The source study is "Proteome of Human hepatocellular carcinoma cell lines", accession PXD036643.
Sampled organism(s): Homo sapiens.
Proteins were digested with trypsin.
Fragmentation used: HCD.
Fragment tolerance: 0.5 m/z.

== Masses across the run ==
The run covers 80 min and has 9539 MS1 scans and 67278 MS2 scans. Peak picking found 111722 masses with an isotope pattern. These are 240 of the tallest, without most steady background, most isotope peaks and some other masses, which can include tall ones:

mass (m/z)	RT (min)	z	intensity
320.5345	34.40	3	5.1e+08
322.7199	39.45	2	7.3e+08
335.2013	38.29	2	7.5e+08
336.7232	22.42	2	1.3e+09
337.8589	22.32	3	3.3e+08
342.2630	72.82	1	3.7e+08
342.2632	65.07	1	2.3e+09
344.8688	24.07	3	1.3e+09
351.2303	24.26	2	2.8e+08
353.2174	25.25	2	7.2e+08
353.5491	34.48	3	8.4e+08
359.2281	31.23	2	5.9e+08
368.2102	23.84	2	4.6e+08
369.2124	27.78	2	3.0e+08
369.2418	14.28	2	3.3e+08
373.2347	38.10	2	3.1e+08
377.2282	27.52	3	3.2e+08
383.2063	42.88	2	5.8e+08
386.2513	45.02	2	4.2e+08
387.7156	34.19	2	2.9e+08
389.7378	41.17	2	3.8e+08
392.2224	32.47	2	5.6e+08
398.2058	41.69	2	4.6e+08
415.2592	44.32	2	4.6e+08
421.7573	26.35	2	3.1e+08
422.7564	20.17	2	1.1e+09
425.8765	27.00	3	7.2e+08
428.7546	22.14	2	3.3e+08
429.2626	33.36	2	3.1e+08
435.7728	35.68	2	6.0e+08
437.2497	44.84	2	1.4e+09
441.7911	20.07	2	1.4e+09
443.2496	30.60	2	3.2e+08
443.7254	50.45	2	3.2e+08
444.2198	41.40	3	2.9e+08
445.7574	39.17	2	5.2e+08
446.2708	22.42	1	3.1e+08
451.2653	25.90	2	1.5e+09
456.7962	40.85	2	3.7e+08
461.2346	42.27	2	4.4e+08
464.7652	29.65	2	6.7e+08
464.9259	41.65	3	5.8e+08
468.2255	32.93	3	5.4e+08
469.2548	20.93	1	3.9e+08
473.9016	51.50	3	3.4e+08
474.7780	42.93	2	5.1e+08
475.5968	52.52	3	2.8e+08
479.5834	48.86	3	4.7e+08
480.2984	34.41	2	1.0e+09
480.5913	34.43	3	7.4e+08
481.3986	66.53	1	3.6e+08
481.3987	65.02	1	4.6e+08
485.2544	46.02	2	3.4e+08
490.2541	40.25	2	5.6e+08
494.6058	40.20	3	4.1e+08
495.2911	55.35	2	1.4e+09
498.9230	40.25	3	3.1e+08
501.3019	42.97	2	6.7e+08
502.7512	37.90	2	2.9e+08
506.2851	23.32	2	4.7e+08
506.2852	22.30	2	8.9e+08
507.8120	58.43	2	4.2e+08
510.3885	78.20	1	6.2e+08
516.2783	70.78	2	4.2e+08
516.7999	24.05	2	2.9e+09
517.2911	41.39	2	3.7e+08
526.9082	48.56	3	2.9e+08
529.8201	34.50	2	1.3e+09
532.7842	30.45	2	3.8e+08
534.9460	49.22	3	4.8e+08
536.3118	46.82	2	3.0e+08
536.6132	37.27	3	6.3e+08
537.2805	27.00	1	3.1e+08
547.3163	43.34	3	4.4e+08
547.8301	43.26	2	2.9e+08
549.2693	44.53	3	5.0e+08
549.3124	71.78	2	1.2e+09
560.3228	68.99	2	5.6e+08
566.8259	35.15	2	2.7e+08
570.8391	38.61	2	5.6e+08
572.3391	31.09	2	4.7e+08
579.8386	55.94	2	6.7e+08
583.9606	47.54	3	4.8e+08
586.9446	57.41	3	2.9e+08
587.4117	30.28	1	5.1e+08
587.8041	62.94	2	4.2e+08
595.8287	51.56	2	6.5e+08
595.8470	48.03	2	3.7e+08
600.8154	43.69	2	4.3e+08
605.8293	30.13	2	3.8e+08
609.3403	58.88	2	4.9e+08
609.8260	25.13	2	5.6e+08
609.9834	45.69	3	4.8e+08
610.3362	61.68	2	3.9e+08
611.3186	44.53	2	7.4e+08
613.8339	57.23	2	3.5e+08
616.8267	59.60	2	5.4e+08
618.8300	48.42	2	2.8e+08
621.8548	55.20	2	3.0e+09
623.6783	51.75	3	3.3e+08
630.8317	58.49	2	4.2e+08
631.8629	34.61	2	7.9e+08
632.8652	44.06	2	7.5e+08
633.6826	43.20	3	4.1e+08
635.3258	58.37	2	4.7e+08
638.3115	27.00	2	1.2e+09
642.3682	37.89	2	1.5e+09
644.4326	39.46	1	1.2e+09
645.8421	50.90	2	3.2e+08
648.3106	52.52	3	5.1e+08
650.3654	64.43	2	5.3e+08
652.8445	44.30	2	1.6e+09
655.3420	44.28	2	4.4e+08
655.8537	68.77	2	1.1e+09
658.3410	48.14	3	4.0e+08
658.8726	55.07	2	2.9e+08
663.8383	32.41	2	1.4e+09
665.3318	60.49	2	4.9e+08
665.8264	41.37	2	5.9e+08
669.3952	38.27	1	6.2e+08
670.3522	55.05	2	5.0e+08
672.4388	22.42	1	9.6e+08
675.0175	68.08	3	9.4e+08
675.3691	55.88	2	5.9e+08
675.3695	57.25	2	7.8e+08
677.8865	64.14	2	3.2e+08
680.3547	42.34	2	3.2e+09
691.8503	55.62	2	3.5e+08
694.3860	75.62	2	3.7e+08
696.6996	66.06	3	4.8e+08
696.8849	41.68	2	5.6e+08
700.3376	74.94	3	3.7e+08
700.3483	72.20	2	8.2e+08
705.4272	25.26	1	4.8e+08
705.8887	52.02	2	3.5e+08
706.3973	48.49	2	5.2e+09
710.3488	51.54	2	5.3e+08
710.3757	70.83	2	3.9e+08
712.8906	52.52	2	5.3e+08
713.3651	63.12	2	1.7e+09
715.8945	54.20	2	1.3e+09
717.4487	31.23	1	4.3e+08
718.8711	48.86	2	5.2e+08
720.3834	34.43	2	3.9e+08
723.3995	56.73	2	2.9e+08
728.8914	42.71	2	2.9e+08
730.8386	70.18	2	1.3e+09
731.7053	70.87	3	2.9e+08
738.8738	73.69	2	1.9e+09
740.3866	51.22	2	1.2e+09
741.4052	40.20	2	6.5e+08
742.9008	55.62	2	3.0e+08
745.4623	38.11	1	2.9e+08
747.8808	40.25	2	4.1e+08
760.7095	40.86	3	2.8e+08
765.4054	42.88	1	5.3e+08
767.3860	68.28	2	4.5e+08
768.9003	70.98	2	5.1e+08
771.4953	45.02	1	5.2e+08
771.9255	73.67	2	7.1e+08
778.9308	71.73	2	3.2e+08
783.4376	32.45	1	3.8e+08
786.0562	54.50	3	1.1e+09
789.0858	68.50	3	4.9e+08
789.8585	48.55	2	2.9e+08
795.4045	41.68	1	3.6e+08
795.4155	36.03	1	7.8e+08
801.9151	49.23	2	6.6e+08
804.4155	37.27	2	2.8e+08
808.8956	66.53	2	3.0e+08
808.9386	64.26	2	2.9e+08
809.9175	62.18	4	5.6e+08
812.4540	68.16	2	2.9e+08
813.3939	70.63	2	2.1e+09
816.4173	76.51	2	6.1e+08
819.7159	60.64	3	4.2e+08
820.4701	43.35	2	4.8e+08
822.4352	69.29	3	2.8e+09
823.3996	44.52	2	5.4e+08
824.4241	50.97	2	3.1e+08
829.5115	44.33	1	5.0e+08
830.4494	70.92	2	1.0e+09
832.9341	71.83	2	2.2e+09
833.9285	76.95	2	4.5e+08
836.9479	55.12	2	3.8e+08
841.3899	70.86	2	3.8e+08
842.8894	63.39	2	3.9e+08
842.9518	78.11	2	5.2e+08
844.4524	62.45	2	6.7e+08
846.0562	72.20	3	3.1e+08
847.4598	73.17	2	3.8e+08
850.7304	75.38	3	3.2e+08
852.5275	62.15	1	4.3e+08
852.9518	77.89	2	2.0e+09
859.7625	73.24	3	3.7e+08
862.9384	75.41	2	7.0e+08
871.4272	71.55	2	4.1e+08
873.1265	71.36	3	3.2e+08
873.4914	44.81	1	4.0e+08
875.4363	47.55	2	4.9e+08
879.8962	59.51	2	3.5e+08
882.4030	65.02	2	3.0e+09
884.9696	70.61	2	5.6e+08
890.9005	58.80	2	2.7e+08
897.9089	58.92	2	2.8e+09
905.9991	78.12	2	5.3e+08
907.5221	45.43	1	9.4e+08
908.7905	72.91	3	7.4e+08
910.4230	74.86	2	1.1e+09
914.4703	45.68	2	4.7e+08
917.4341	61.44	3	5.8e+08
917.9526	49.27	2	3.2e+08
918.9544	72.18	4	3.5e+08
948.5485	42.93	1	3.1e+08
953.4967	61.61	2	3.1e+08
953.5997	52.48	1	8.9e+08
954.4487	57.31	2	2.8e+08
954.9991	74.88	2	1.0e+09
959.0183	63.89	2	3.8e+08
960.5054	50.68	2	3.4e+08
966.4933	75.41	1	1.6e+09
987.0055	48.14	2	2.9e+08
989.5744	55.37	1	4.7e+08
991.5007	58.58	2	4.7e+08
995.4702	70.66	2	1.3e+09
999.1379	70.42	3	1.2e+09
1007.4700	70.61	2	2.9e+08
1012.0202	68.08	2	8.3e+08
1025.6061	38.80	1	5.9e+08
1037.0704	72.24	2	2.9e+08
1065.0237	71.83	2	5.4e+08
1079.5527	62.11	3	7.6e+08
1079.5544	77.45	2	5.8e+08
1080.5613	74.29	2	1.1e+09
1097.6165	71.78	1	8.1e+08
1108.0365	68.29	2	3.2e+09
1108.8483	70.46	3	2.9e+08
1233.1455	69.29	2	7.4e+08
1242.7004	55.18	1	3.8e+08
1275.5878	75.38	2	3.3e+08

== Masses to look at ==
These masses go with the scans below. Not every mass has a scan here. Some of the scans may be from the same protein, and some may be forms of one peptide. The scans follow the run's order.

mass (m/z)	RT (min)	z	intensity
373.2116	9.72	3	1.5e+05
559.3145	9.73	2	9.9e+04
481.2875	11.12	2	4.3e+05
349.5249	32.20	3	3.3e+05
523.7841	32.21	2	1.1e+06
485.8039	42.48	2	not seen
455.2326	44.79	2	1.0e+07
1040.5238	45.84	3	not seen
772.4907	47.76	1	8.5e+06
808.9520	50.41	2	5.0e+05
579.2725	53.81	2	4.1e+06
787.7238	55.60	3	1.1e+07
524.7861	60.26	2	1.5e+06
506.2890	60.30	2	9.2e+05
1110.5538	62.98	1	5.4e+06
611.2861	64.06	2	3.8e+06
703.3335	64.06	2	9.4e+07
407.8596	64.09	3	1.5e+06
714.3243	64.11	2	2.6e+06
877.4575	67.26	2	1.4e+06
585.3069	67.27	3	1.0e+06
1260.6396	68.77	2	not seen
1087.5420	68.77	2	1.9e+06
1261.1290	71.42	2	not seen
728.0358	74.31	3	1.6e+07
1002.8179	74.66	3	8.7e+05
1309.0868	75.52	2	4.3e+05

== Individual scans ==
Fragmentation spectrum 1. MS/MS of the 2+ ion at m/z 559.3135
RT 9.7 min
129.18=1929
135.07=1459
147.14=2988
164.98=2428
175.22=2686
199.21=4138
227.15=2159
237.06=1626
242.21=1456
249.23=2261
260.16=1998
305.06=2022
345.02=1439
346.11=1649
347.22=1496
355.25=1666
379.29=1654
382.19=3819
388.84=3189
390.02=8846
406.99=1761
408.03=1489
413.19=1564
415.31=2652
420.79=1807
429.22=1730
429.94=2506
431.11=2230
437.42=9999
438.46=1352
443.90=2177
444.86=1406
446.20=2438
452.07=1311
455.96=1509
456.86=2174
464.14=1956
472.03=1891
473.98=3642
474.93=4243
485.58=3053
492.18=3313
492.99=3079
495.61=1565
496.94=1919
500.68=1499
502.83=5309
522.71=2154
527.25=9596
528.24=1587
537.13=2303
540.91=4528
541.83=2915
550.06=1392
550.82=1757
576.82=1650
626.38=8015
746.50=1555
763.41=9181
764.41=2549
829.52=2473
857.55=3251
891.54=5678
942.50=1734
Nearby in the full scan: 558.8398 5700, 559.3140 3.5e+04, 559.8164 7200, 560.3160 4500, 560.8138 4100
Peak labels:
175.22  y1
390.02  y3
527.25  y4
626.38  y5
763.41  y6
382.19  y6++
891.54  y7
446.20  y7++
502.83  y8++
227.15  b2
355.25  b3
492.18  b4
199.21  a2
528.24  y4 isotope
764.41  y6 isotope
Putative peptide: ILQHVHSQR - very strong

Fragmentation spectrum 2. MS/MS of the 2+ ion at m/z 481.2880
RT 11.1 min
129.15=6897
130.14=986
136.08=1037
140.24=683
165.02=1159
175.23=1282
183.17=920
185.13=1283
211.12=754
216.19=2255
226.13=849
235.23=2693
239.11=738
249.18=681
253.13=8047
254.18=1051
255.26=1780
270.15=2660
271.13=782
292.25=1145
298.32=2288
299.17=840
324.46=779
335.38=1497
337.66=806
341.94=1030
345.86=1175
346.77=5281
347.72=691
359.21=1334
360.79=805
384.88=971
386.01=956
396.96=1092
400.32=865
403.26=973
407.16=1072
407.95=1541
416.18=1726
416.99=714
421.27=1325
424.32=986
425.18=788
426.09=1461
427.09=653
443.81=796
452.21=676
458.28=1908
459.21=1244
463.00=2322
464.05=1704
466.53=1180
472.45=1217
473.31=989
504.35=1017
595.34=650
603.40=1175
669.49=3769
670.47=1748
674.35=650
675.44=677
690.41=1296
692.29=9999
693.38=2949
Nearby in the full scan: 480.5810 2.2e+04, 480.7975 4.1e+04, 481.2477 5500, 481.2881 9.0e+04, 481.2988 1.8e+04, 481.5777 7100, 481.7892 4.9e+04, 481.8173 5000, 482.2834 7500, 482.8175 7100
Peak labels:
175.23  y1
359.21  y3
458.28  y4
595.34  y5
298.32  y5++
692.29  y6
346.77  y6++
270.15  b2
504.35  b4
603.40  b5
690.41  b6
674.35  y6-H2O
675.44  y6-NH3
253.13  b2-NH3
472.45  parent-H2O++
693.38  y6 isotope
Putative peptide: LRPHVSPR - very strong

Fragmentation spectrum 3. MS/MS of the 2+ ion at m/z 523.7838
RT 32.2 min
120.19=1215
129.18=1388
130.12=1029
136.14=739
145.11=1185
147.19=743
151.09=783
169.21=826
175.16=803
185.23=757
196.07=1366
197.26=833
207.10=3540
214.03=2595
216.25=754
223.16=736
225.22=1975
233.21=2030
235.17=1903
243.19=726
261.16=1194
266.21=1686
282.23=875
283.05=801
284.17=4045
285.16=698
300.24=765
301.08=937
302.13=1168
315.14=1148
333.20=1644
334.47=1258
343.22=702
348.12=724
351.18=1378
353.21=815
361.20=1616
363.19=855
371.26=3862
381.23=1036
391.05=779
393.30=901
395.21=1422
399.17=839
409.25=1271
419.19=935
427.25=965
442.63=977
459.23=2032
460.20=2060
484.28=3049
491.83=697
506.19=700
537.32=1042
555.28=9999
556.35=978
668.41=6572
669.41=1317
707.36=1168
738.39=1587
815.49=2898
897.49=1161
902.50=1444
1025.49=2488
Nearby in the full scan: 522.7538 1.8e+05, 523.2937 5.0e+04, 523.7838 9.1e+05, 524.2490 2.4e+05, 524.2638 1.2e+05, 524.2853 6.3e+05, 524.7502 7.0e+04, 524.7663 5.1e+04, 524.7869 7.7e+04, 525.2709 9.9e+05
Peak labels:
147.19  y1
284.17  y2
371.26  y3
484.28  y4
555.28  y5
668.41  y6
815.49  y7
902.50  y8
145.11  b2
129.18  y1-H2O
266.21  y2-H2O
353.21  y3-H2O
537.32  y5-H2O
214.03  b3-H2O
361.20  b4-H2O
351.18  a4
120.19  immonium F
556.35  y5 isotope
669.41  y6 isotope
Putative peptide: GSSFIALSHK - very strong

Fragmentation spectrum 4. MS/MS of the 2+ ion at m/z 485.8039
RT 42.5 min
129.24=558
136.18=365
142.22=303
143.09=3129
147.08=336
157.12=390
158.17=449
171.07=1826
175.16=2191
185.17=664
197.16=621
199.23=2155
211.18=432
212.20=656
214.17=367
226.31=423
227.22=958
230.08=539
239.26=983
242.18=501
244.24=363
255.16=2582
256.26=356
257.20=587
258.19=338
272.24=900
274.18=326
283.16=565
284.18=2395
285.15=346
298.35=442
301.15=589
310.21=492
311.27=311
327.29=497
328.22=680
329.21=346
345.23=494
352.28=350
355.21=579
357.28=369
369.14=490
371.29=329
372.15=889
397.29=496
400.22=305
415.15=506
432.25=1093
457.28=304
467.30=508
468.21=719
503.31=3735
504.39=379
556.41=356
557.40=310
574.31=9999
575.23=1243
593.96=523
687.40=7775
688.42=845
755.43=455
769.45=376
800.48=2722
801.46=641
Peak labels:
175.16  y1
274.18  y2
345.23  y3
432.25  y4
503.31  y5
574.31  y6
687.40  y7
800.48  y8
171.07  b2
284.18  b3
397.29  b4
468.21  b5
157.12  y1-H2O
158.17  y1-NH3
257.20  y2-NH3
327.29  y3-H2O
328.22  y3-NH3
143.09  a2
504.39  y5 isotope
575.23  y6 isotope
688.42  y7 isotope
801.46  y8 isotope
Putative peptide: GIIIAASAVR - very strong

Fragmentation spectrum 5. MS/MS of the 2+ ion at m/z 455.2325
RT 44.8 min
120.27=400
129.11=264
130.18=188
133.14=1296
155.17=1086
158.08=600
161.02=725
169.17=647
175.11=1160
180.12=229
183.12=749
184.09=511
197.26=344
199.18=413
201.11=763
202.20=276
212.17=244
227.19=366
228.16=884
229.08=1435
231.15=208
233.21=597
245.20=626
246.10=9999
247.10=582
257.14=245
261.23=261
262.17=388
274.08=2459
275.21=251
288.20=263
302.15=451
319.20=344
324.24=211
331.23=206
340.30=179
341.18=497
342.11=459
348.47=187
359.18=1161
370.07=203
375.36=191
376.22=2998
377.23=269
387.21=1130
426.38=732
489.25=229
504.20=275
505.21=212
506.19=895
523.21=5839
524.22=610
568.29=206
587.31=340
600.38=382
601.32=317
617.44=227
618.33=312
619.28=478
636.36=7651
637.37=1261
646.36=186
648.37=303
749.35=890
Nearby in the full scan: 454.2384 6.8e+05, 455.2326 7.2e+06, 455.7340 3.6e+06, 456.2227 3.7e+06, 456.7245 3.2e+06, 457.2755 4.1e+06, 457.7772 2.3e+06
Peak labels:
175.11  y1
262.17  y2
319.20  y3
376.22  y4
523.21  y5
636.36  y6
749.35  y7
274.08  b2
387.21  b3
648.37  b6
158.08  y1-NH3
245.20  y2-NH3
302.15  y3-NH3
506.19  y5-NH3
618.33  y6-H2O
619.28  y6-NH3
133.14  a1
246.10  a2
359.18  a3
377.23  y4 isotope
524.22  y5 isotope
637.37  y6 isotope
Putative peptide: C[Carbamidomethyl]LLFGGSR - very strong

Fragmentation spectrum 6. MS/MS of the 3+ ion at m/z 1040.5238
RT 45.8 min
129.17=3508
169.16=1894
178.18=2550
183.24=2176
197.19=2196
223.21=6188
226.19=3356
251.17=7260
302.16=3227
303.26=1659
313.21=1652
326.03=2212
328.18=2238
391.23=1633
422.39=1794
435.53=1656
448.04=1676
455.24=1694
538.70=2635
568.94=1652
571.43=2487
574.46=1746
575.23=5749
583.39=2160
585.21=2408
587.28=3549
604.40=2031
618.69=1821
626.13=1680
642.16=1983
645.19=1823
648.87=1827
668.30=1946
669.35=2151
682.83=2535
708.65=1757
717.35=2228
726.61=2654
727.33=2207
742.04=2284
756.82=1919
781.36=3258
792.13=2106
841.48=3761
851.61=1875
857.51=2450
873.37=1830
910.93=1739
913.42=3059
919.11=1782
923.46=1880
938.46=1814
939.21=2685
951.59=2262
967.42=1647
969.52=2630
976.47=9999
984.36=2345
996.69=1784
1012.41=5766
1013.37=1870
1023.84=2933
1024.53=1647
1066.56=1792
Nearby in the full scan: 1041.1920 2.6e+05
Peak labels:
391.23  y3
587.28  y5
251.17  b2
626.13  b5
727.33  b6
913.42  b7
1012.41  b8
575.23  b9++
618.69  b10++
669.35  b11++
726.61  b12++
129.17  y1-H2O
223.21  a2
1013.37  b8 isotope
Putative peptide: HLC[Carbamidomethyl]TNTWVHSTNIPIDKEEEKPVMLK - strong

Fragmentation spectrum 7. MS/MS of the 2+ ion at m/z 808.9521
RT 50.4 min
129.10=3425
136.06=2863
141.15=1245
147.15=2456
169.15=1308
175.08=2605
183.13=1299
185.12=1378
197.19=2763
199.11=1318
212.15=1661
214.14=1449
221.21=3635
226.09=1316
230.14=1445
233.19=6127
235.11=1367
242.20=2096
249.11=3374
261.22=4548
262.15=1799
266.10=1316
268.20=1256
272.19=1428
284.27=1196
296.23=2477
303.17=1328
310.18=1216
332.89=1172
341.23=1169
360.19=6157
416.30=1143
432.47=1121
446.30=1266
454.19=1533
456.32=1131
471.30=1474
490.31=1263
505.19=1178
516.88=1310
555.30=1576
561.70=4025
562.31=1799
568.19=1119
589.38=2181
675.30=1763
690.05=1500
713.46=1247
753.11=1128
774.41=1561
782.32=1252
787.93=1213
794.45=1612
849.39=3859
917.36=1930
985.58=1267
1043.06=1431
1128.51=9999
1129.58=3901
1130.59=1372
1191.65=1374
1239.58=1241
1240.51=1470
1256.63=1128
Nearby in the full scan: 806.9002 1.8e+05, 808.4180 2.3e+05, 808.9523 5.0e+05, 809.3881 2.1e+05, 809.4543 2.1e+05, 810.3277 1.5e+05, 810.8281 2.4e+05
Peak labels:
147.15  y1
589.38  y6
849.39  y8
242.20  b2
129.10  y1-H2O
214.14  a2
136.06  immonium Y
Putative peptide: KIQLGIDPYNAGSLK - strong

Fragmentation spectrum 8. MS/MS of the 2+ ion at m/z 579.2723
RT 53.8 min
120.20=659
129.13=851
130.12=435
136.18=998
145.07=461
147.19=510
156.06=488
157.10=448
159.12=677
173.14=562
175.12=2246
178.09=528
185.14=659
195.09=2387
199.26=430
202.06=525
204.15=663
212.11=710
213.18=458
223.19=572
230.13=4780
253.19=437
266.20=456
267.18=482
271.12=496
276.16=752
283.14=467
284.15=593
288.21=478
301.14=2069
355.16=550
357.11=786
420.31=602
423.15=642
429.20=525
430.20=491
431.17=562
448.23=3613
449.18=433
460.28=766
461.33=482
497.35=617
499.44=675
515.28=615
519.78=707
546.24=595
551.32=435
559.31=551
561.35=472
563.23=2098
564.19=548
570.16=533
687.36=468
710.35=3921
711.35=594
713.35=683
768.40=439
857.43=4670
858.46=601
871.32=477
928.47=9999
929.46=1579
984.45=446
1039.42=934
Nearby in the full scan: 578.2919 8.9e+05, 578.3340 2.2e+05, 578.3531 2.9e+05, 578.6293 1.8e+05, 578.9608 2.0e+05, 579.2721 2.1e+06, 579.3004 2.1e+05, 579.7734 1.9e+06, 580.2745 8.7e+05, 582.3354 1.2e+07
Peak labels:
175.12  y1
288.21  y2
563.23  y4
710.35  y5
857.43  y6
429.20  y6++
928.47  y7
230.13  b2
301.14  b3
546.24  y4-NH3
1039.42  y8-NH3
212.11  b2-H2O
283.14  b3-H2O
284.15  b3-NH3
202.06  a2
448.23  y3 or b4
120.20  immonium F
564.19  y4 isotope
711.35  y5 isotope
858.46  y6 isotope
929.46  y7 isotope
Putative peptide: TQAFFDC[Carbamidomethyl]LR - very strong

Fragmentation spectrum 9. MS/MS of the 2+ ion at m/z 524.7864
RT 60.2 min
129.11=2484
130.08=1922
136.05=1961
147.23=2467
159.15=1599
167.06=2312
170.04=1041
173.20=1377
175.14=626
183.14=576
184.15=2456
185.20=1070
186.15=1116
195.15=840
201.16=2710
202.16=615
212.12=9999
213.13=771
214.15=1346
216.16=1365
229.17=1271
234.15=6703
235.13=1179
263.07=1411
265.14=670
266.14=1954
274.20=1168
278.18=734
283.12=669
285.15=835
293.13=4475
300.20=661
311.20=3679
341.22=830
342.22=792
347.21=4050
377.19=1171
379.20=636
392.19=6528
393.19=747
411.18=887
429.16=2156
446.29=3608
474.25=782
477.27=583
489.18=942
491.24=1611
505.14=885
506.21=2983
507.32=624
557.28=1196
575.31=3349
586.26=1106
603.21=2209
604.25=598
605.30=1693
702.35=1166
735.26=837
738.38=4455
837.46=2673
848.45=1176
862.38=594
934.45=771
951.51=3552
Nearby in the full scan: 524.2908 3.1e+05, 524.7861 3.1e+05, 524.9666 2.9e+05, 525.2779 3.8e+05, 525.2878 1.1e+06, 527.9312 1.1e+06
Peak labels:
147.23  y1
234.15  y2
347.21  y3
446.29  y4
575.31  y5
738.38  y6
837.46  y7
951.51  y8
212.12  b2
311.20  b3
474.25  b4
603.21  b5
702.35  b6
129.11  y1-H2O
216.16  y2-H2O
557.28  y5-H2O
934.45  y8-NH3
195.15  b2-NH3
293.13  b3-H2O
586.26  b5-NH3
184.15  a2
283.12  a3
136.05  immonium Y
604.25  b5 isotope
Putative peptide: PNVYEVISK - very strong

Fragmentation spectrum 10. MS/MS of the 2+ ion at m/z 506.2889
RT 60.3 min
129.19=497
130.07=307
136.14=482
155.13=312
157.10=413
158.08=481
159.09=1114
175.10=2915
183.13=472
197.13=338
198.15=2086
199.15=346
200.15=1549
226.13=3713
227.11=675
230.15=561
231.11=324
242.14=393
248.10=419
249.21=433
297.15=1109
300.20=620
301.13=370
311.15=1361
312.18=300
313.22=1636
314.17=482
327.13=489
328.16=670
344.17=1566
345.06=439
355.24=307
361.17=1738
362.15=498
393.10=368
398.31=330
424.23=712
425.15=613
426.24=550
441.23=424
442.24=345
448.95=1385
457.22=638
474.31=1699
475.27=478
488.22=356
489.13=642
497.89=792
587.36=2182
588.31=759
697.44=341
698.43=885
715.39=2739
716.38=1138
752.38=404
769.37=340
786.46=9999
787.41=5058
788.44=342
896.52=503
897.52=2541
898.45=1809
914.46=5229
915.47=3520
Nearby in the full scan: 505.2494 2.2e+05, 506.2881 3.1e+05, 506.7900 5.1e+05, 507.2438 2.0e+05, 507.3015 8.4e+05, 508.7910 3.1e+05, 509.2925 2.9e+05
Peak labels:
175.10  y1
361.17  y2
474.31  y3
587.36  y4
715.39  y5
786.46  y6
914.46  y7
226.13  b2
297.15  b3
157.10  y1-H2O
158.08  y1-NH3
344.17  y2-NH3
457.22  y3-NH3
697.44  y5-H2O
698.43  y5-NH3
896.52  y7-H2O
897.52  y7-NH3
198.15  a2
159.09  immonium W
362.15  y2 isotope
475.27  y3 isotope
588.31  y4 isotope
716.38  y5 isotope
787.41  y6 isotope
898.45  y7-NH3 isotope
915.47  y7 isotope
Putative peptide: PQAQLLWR - very strong

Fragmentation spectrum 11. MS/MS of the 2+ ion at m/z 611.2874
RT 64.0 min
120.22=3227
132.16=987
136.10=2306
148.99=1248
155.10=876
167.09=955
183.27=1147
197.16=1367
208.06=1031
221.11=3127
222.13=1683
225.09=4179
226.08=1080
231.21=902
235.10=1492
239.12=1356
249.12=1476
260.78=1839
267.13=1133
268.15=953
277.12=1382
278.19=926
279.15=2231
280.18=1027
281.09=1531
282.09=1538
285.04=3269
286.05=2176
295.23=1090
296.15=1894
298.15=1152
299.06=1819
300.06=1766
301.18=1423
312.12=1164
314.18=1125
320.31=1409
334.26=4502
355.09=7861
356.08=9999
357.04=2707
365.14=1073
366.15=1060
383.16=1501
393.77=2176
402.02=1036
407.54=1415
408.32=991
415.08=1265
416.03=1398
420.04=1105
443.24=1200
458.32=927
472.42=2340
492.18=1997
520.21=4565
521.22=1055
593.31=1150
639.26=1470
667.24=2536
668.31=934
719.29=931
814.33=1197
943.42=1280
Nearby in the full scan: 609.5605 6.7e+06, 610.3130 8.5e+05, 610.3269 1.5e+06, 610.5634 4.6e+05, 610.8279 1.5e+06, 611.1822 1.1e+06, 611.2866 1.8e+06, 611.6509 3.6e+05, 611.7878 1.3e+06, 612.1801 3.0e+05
Peak labels:
132.16  y1
279.15  y2
225.09  b2
312.12  b3
383.16  b4
520.21  b5
667.24  b6
334.26  b6++
814.33  b7
943.42  b8
365.14  b4-H2O
197.16  a2
355.09  a4
120.22  immonium F
521.22  b5 isotope
668.31  b6 isotope
Putative peptide: SHSAHFFEFL - very strong

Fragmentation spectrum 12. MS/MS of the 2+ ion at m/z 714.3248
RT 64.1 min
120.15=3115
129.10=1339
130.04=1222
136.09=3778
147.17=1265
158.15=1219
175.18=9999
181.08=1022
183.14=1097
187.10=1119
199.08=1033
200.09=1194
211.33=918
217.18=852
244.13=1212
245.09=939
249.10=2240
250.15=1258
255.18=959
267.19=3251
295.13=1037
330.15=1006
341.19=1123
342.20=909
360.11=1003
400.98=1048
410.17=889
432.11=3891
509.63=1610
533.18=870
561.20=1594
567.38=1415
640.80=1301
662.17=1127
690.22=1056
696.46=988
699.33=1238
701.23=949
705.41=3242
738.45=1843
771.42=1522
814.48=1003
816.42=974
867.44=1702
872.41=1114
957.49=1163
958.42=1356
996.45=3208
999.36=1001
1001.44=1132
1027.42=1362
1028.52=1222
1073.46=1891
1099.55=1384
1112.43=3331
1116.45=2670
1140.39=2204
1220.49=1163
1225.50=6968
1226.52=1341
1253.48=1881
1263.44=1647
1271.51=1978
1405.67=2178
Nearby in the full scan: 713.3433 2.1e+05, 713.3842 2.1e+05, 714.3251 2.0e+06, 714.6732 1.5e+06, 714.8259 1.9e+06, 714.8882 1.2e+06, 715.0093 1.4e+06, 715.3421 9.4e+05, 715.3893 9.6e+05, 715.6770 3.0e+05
Peak labels:
175.18  y1
738.45  y6
867.44  y7
996.45  y8
567.38  y9++
640.80  y10++
295.13  b2
432.11  b3
561.20  b4
690.22  b5
1027.42  b8
1140.39  b9
1253.48  b10
158.15  y1-NH3
1116.45  y9-NH3
267.19  a2
533.18  a4
999.36  a8
1112.43  a9
1225.50  a10
705.41  parent-H2O++
136.09  immonium Y
Putative peptide: FFDEESYSLLR, carrying a sodium ion in place of a proton (+21.982 Da) at an undetermined site - strong

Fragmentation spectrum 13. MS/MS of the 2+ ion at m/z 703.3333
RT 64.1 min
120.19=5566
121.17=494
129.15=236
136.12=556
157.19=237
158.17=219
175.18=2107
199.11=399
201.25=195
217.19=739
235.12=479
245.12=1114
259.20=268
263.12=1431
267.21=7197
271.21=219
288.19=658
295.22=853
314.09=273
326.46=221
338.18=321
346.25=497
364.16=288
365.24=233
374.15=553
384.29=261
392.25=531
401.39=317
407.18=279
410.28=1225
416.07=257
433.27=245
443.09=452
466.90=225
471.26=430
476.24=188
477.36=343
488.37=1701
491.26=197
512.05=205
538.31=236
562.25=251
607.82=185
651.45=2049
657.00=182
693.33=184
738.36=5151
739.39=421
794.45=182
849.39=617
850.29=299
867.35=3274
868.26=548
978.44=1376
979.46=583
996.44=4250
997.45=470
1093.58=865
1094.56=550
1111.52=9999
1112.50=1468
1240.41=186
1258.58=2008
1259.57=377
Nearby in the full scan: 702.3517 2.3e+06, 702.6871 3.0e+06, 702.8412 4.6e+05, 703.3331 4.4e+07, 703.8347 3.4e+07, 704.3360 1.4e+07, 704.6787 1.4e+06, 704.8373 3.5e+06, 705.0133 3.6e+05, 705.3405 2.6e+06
Relative to scan 12, the neutral mass is about 21.98 Da lighter. Recurring here: that scan's b2, y1, y6, y7 and y8. Moved by the same mass: that scan's b3 to 410.28.
Peak labels:
175.18  y1
288.19  y2
401.39  y3
488.37  y4
651.45  y5
738.36  y6
867.35  y7
996.44  y8
1111.52  y9
1258.58  y10
295.22  b2
410.28  b3
157.19  y1-H2O
271.21  y2-NH3
384.29  y3-NH3
471.26  y4-NH3
849.39  y7-H2O
978.44  y8-H2O
1093.58  y9-H2O
392.25  b3-H2O
267.21  a2
136.12  immonium Y
739.39  y6 isotope
850.29  y7-H2O isotope
868.26  y7 isotope
997.45  y8 isotope
1112.50  y9 isotope
1259.57  y10 isotope
Putative peptide: FFDEESYSLLR - very strong

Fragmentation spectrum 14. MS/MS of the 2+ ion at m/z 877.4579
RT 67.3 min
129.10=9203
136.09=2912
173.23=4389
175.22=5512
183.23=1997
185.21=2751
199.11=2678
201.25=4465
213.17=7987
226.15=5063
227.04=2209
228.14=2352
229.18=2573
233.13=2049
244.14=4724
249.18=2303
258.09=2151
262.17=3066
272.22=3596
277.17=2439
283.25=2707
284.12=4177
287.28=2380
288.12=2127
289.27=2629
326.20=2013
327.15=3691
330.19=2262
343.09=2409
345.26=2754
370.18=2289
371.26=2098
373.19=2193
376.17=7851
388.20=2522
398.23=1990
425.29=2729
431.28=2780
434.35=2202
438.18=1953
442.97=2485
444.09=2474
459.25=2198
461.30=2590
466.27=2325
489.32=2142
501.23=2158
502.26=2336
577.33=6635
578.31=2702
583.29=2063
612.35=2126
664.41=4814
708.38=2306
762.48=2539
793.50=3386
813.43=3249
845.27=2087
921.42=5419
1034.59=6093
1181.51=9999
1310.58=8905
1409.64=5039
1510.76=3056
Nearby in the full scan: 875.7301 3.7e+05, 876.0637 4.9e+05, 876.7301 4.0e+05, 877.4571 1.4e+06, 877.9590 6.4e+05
Peak labels:
175.22  y1
289.27  y2
388.20  y3
501.23  y4
664.41  y5
793.50  y6
921.42  y7
461.30  y7++
1034.59  y8
1181.51  y9
1310.58  y10
1409.64  y11
1510.76  y12
244.14  b2
345.26  b3
370.18  y3-H2O
226.15  b2-H2O
327.15  b3-H2O
136.09  immonium Y
Putative peptide: DKTVEFLQEYIVNR - very strong

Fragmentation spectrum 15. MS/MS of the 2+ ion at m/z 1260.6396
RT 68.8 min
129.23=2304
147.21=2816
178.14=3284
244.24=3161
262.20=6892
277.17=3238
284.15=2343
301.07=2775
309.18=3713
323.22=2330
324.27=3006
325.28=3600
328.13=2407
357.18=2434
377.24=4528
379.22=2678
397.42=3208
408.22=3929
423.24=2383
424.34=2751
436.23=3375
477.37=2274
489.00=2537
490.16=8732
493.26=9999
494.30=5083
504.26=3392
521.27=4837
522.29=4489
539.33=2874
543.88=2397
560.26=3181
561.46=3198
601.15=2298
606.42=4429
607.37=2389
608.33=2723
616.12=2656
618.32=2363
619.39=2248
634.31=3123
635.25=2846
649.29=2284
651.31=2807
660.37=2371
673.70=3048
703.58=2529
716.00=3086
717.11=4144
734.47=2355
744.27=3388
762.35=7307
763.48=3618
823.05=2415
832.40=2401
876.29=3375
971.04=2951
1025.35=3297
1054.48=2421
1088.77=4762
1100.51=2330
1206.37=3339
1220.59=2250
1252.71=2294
Peak labels:
147.21  y1
262.20  y2
377.24  y3
490.16  y4
876.29  y8
1220.59  y11
521.27  b5
634.31  b6
762.35  b7
601.15  y5-H2O
309.18  b3-H2O
504.26  b5-NH3
616.12  b6-H2O
734.47  a7
763.48  b7 isotope
Putative peptide: IVNGHLQPNLVDLC[Carbamidomethyl]ASVAELDDK - strong

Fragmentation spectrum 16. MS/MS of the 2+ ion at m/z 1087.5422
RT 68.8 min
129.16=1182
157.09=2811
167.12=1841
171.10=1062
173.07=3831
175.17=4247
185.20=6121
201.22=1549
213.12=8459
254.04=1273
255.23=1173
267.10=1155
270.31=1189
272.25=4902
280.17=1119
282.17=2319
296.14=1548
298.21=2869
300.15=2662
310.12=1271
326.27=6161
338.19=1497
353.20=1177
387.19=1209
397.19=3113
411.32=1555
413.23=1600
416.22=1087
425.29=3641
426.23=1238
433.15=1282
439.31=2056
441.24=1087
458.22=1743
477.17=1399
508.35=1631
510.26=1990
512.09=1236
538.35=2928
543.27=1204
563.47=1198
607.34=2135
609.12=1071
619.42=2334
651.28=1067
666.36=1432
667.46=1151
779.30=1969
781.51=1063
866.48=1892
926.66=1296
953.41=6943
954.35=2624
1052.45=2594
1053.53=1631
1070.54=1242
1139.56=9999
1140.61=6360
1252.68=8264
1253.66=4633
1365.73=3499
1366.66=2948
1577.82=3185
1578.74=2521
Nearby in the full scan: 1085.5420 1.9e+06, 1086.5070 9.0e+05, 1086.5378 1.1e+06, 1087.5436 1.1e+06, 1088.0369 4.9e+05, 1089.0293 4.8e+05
Peak labels:
175.17  y1
338.19  y2
619.42  y5
779.30  y6
866.48  y7
953.41  y8
1052.45  y9
1139.56  y10
1252.68  y11
1365.73  y12
1577.82  y14
201.22  b2
298.21  b3
157.09  y1-H2O
280.17  b3-H2O
173.07  a2
270.31  a3
666.36  a7
954.35  y8 isotope
1053.53  y9 isotope
1140.61  y10 isotope
1253.66  y11 isotope
1366.66  y12 isotope
1578.74  y14 isotope
Putative peptide: SLPSPDPDILSVSSC[Carbamidomethyl]PALYR - very strong

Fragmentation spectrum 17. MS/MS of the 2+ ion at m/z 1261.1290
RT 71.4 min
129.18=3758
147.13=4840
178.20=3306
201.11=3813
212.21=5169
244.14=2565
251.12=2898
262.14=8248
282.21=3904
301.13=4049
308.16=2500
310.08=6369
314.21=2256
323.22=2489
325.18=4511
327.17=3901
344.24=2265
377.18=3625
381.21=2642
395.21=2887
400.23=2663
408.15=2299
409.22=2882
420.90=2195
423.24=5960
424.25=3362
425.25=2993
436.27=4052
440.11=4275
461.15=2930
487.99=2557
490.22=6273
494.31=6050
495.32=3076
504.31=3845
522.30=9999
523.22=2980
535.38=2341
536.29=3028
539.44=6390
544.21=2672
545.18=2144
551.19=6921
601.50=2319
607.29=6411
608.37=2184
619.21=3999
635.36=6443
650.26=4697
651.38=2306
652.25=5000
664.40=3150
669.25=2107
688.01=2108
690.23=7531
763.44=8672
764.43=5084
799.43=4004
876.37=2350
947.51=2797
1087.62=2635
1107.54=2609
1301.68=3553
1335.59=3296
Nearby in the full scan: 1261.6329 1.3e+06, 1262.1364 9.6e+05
Compared with scan 15, this peptide measures about 0.98 Da heavier. Shared peaks include that scan's y1, y2, y3, y4 and y8.
Peak labels:
147.13  y1
262.14  y2
377.18  y3
490.22  y4
619.21  y5
690.23  y6
876.37  y8
947.51  y9
1107.54  y10
1335.59  y12
522.30  b5
635.36  b6
763.44  b7
1087.62  b10
1301.68  b12
129.18  y1-H2O
244.14  y2-H2O
310.08  b3-H2O
504.31  b5-H2O
494.31  a5
523.22  b5 isotope
764.43  b7 isotope
Putative peptide: IVN[Deamidated]GHLQPNLVDLC[Carbamidomethyl]ASVAELDDK - strong

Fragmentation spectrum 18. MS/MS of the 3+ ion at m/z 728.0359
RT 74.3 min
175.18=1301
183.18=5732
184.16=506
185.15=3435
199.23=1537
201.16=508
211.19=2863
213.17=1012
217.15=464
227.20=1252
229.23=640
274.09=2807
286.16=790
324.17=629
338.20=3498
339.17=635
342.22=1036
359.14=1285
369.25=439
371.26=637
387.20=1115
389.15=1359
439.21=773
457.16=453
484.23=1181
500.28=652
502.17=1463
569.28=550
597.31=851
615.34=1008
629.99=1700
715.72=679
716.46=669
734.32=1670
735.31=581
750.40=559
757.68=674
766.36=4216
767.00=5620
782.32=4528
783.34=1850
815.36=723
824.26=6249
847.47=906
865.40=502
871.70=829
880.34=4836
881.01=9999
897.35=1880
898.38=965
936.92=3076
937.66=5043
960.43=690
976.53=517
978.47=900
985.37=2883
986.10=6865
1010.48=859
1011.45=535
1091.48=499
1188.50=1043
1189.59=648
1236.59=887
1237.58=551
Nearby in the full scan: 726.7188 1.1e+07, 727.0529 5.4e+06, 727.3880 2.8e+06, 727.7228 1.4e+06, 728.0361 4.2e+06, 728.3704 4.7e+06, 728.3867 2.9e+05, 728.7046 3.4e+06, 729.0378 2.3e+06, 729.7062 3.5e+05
Peak labels: none
Putative peptide: no reliable match

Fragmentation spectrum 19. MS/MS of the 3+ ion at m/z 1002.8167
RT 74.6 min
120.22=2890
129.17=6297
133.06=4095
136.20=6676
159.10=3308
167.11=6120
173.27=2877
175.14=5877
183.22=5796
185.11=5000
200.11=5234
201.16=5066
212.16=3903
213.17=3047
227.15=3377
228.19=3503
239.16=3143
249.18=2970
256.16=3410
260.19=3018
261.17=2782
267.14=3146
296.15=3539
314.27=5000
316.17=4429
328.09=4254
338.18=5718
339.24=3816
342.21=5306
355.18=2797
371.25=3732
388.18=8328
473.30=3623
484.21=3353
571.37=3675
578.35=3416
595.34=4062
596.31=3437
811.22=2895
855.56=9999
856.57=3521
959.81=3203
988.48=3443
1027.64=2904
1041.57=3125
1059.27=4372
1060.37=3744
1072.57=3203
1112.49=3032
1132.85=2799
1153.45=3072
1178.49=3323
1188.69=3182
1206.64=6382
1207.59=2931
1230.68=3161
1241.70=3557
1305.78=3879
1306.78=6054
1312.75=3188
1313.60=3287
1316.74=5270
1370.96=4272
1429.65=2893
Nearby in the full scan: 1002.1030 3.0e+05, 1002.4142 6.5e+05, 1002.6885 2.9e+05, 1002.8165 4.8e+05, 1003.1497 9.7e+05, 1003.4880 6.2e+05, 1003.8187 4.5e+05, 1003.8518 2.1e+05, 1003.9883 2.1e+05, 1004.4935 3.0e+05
Peak labels:
175.14  y1
595.34  y5
855.56  y7
1041.57  y9
1112.49  y10
1312.75  y12
1132.85  y21++
1241.70  y23++
1370.96  y25++
267.14  b2
249.18  b2-H2O
239.16  a2
120.22  immonium F
136.20  immonium Y
856.57  y7 isotope
Putative peptide: HEEEAFTAFTPAPEDSLASVPYPPLLR, carrying a sodium ion in place of a proton (+21.982 Da) at an undetermined site - strong

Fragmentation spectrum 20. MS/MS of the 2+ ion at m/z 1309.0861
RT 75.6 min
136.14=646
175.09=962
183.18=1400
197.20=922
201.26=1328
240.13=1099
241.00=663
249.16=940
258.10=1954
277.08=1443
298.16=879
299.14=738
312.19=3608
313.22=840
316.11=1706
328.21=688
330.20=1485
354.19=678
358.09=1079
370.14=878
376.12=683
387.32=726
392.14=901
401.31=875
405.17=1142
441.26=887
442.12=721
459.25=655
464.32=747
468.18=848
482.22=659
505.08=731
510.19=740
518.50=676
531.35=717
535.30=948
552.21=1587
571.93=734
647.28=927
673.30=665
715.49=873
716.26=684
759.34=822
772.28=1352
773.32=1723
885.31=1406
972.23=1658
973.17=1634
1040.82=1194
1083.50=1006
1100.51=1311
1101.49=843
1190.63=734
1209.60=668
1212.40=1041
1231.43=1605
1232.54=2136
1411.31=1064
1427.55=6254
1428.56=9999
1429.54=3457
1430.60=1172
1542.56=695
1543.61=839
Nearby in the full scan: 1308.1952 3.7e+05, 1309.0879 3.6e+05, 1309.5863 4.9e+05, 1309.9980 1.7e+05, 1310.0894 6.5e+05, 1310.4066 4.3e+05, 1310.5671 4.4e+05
Peak labels:
175.09  y1
392.14  y3
552.21  y4
715.49  y5
772.28  y6
885.31  y7
972.23  y8
1100.51  y9
1231.43  y10
1427.55  y12
1542.56  y13
201.26  b2
330.20  b3
1190.63  b10
535.30  y4-NH3
1083.50  y9-NH3
183.18  b2-H2O
312.19  b3-H2O
401.31  a4
136.14  immonium Y
1101.49  y9 isotope
Putative peptide: LSEVFEQEIDPVMQSLGYC[Carbamidomethyl]C[Carbamidomethyl]GR - very strong

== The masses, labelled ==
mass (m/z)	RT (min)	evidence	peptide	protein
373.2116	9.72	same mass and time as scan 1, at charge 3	ILQHVHSQR	HAUS5
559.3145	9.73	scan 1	ILQHVHSQR	HAUS5
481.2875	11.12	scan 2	LRPHVSPR	RELB
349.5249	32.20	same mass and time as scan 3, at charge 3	GSSFIALSHK	HAUS5
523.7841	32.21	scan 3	GSSFIALSHK	HAUS5
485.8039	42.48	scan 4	GIIIAASAVR	MCM5
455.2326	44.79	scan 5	C[Carbamidomethyl]LLFGGSR	MCM5
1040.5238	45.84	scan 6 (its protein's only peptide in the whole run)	HLC[Carbamidomethyl]TNTWVHSTNIPIDKEEEKPVMLK	ITPR1 (rests on one peptide)
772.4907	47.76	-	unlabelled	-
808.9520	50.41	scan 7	KIQLGIDPYNAGSLK	RELB
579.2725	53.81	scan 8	TQAFFDC[Carbamidomethyl]LR	DHRS7B
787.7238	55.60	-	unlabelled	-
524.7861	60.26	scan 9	PNVYEVISK	MCM5
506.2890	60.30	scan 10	PQAQLLWR	NIBAN2
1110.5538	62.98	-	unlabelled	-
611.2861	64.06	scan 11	SHSAHFFEFL	DDT (or a close relative)
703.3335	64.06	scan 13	FFDEESYSLLR	SSR4
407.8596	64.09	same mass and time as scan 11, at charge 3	SHSAHFFEFL	DDT (or a close relative)
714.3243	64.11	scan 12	FFDEESYSLLR + a sodium ion in place of a proton (+21.982 Da) (site open)	SSR4
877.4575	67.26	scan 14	DKTVEFLQEYIVNR	AKAP8
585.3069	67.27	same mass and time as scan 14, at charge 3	DKTVEFLQEYIVNR	AKAP8
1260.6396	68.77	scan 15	IVNGHLQPNLVDLC[Carbamidomethyl]ASVAELDDK	NUP93
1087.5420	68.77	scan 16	SLPSPDPDILSVSSC[Carbamidomethyl]PALYR	STIM2
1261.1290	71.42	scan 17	IVN[Deamidated]GHLQPNLVDLC[Carbamidomethyl]ASVAELDDK	NUP93
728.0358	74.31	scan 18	unlabelled	-
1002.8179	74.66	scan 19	HEEEAFTAFTPAPEDSLASVPYPPLLR with a sodium ion in place of a proton (+21.982 Da) (unlocalised)	MRPS34
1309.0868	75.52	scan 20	LSEVFEQEIDPVMQSLGYC[Carbamidomethyl]C[Carbamidomethyl]GR	EP300

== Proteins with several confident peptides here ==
- Scans 1 and 3: 2 peptides of HAUS augmin-like complex subunit 5 (HAUS5, O94927). These scans cover residues 46-54 and 490-499 of its 633 residues.
- Scans 2 and 7: 2 peptides of Transcription factor RelB (RELB, Q01201). These scans cover residues 212-219 and 242-256 of its 579 residues.
- Scans 4, 5 and 9: 3 peptides of DNA replication licensing factor MCM5 (MCM5, P33992). These scans cover residues 153-162, 329-337 and 355-362 of its 734 residues.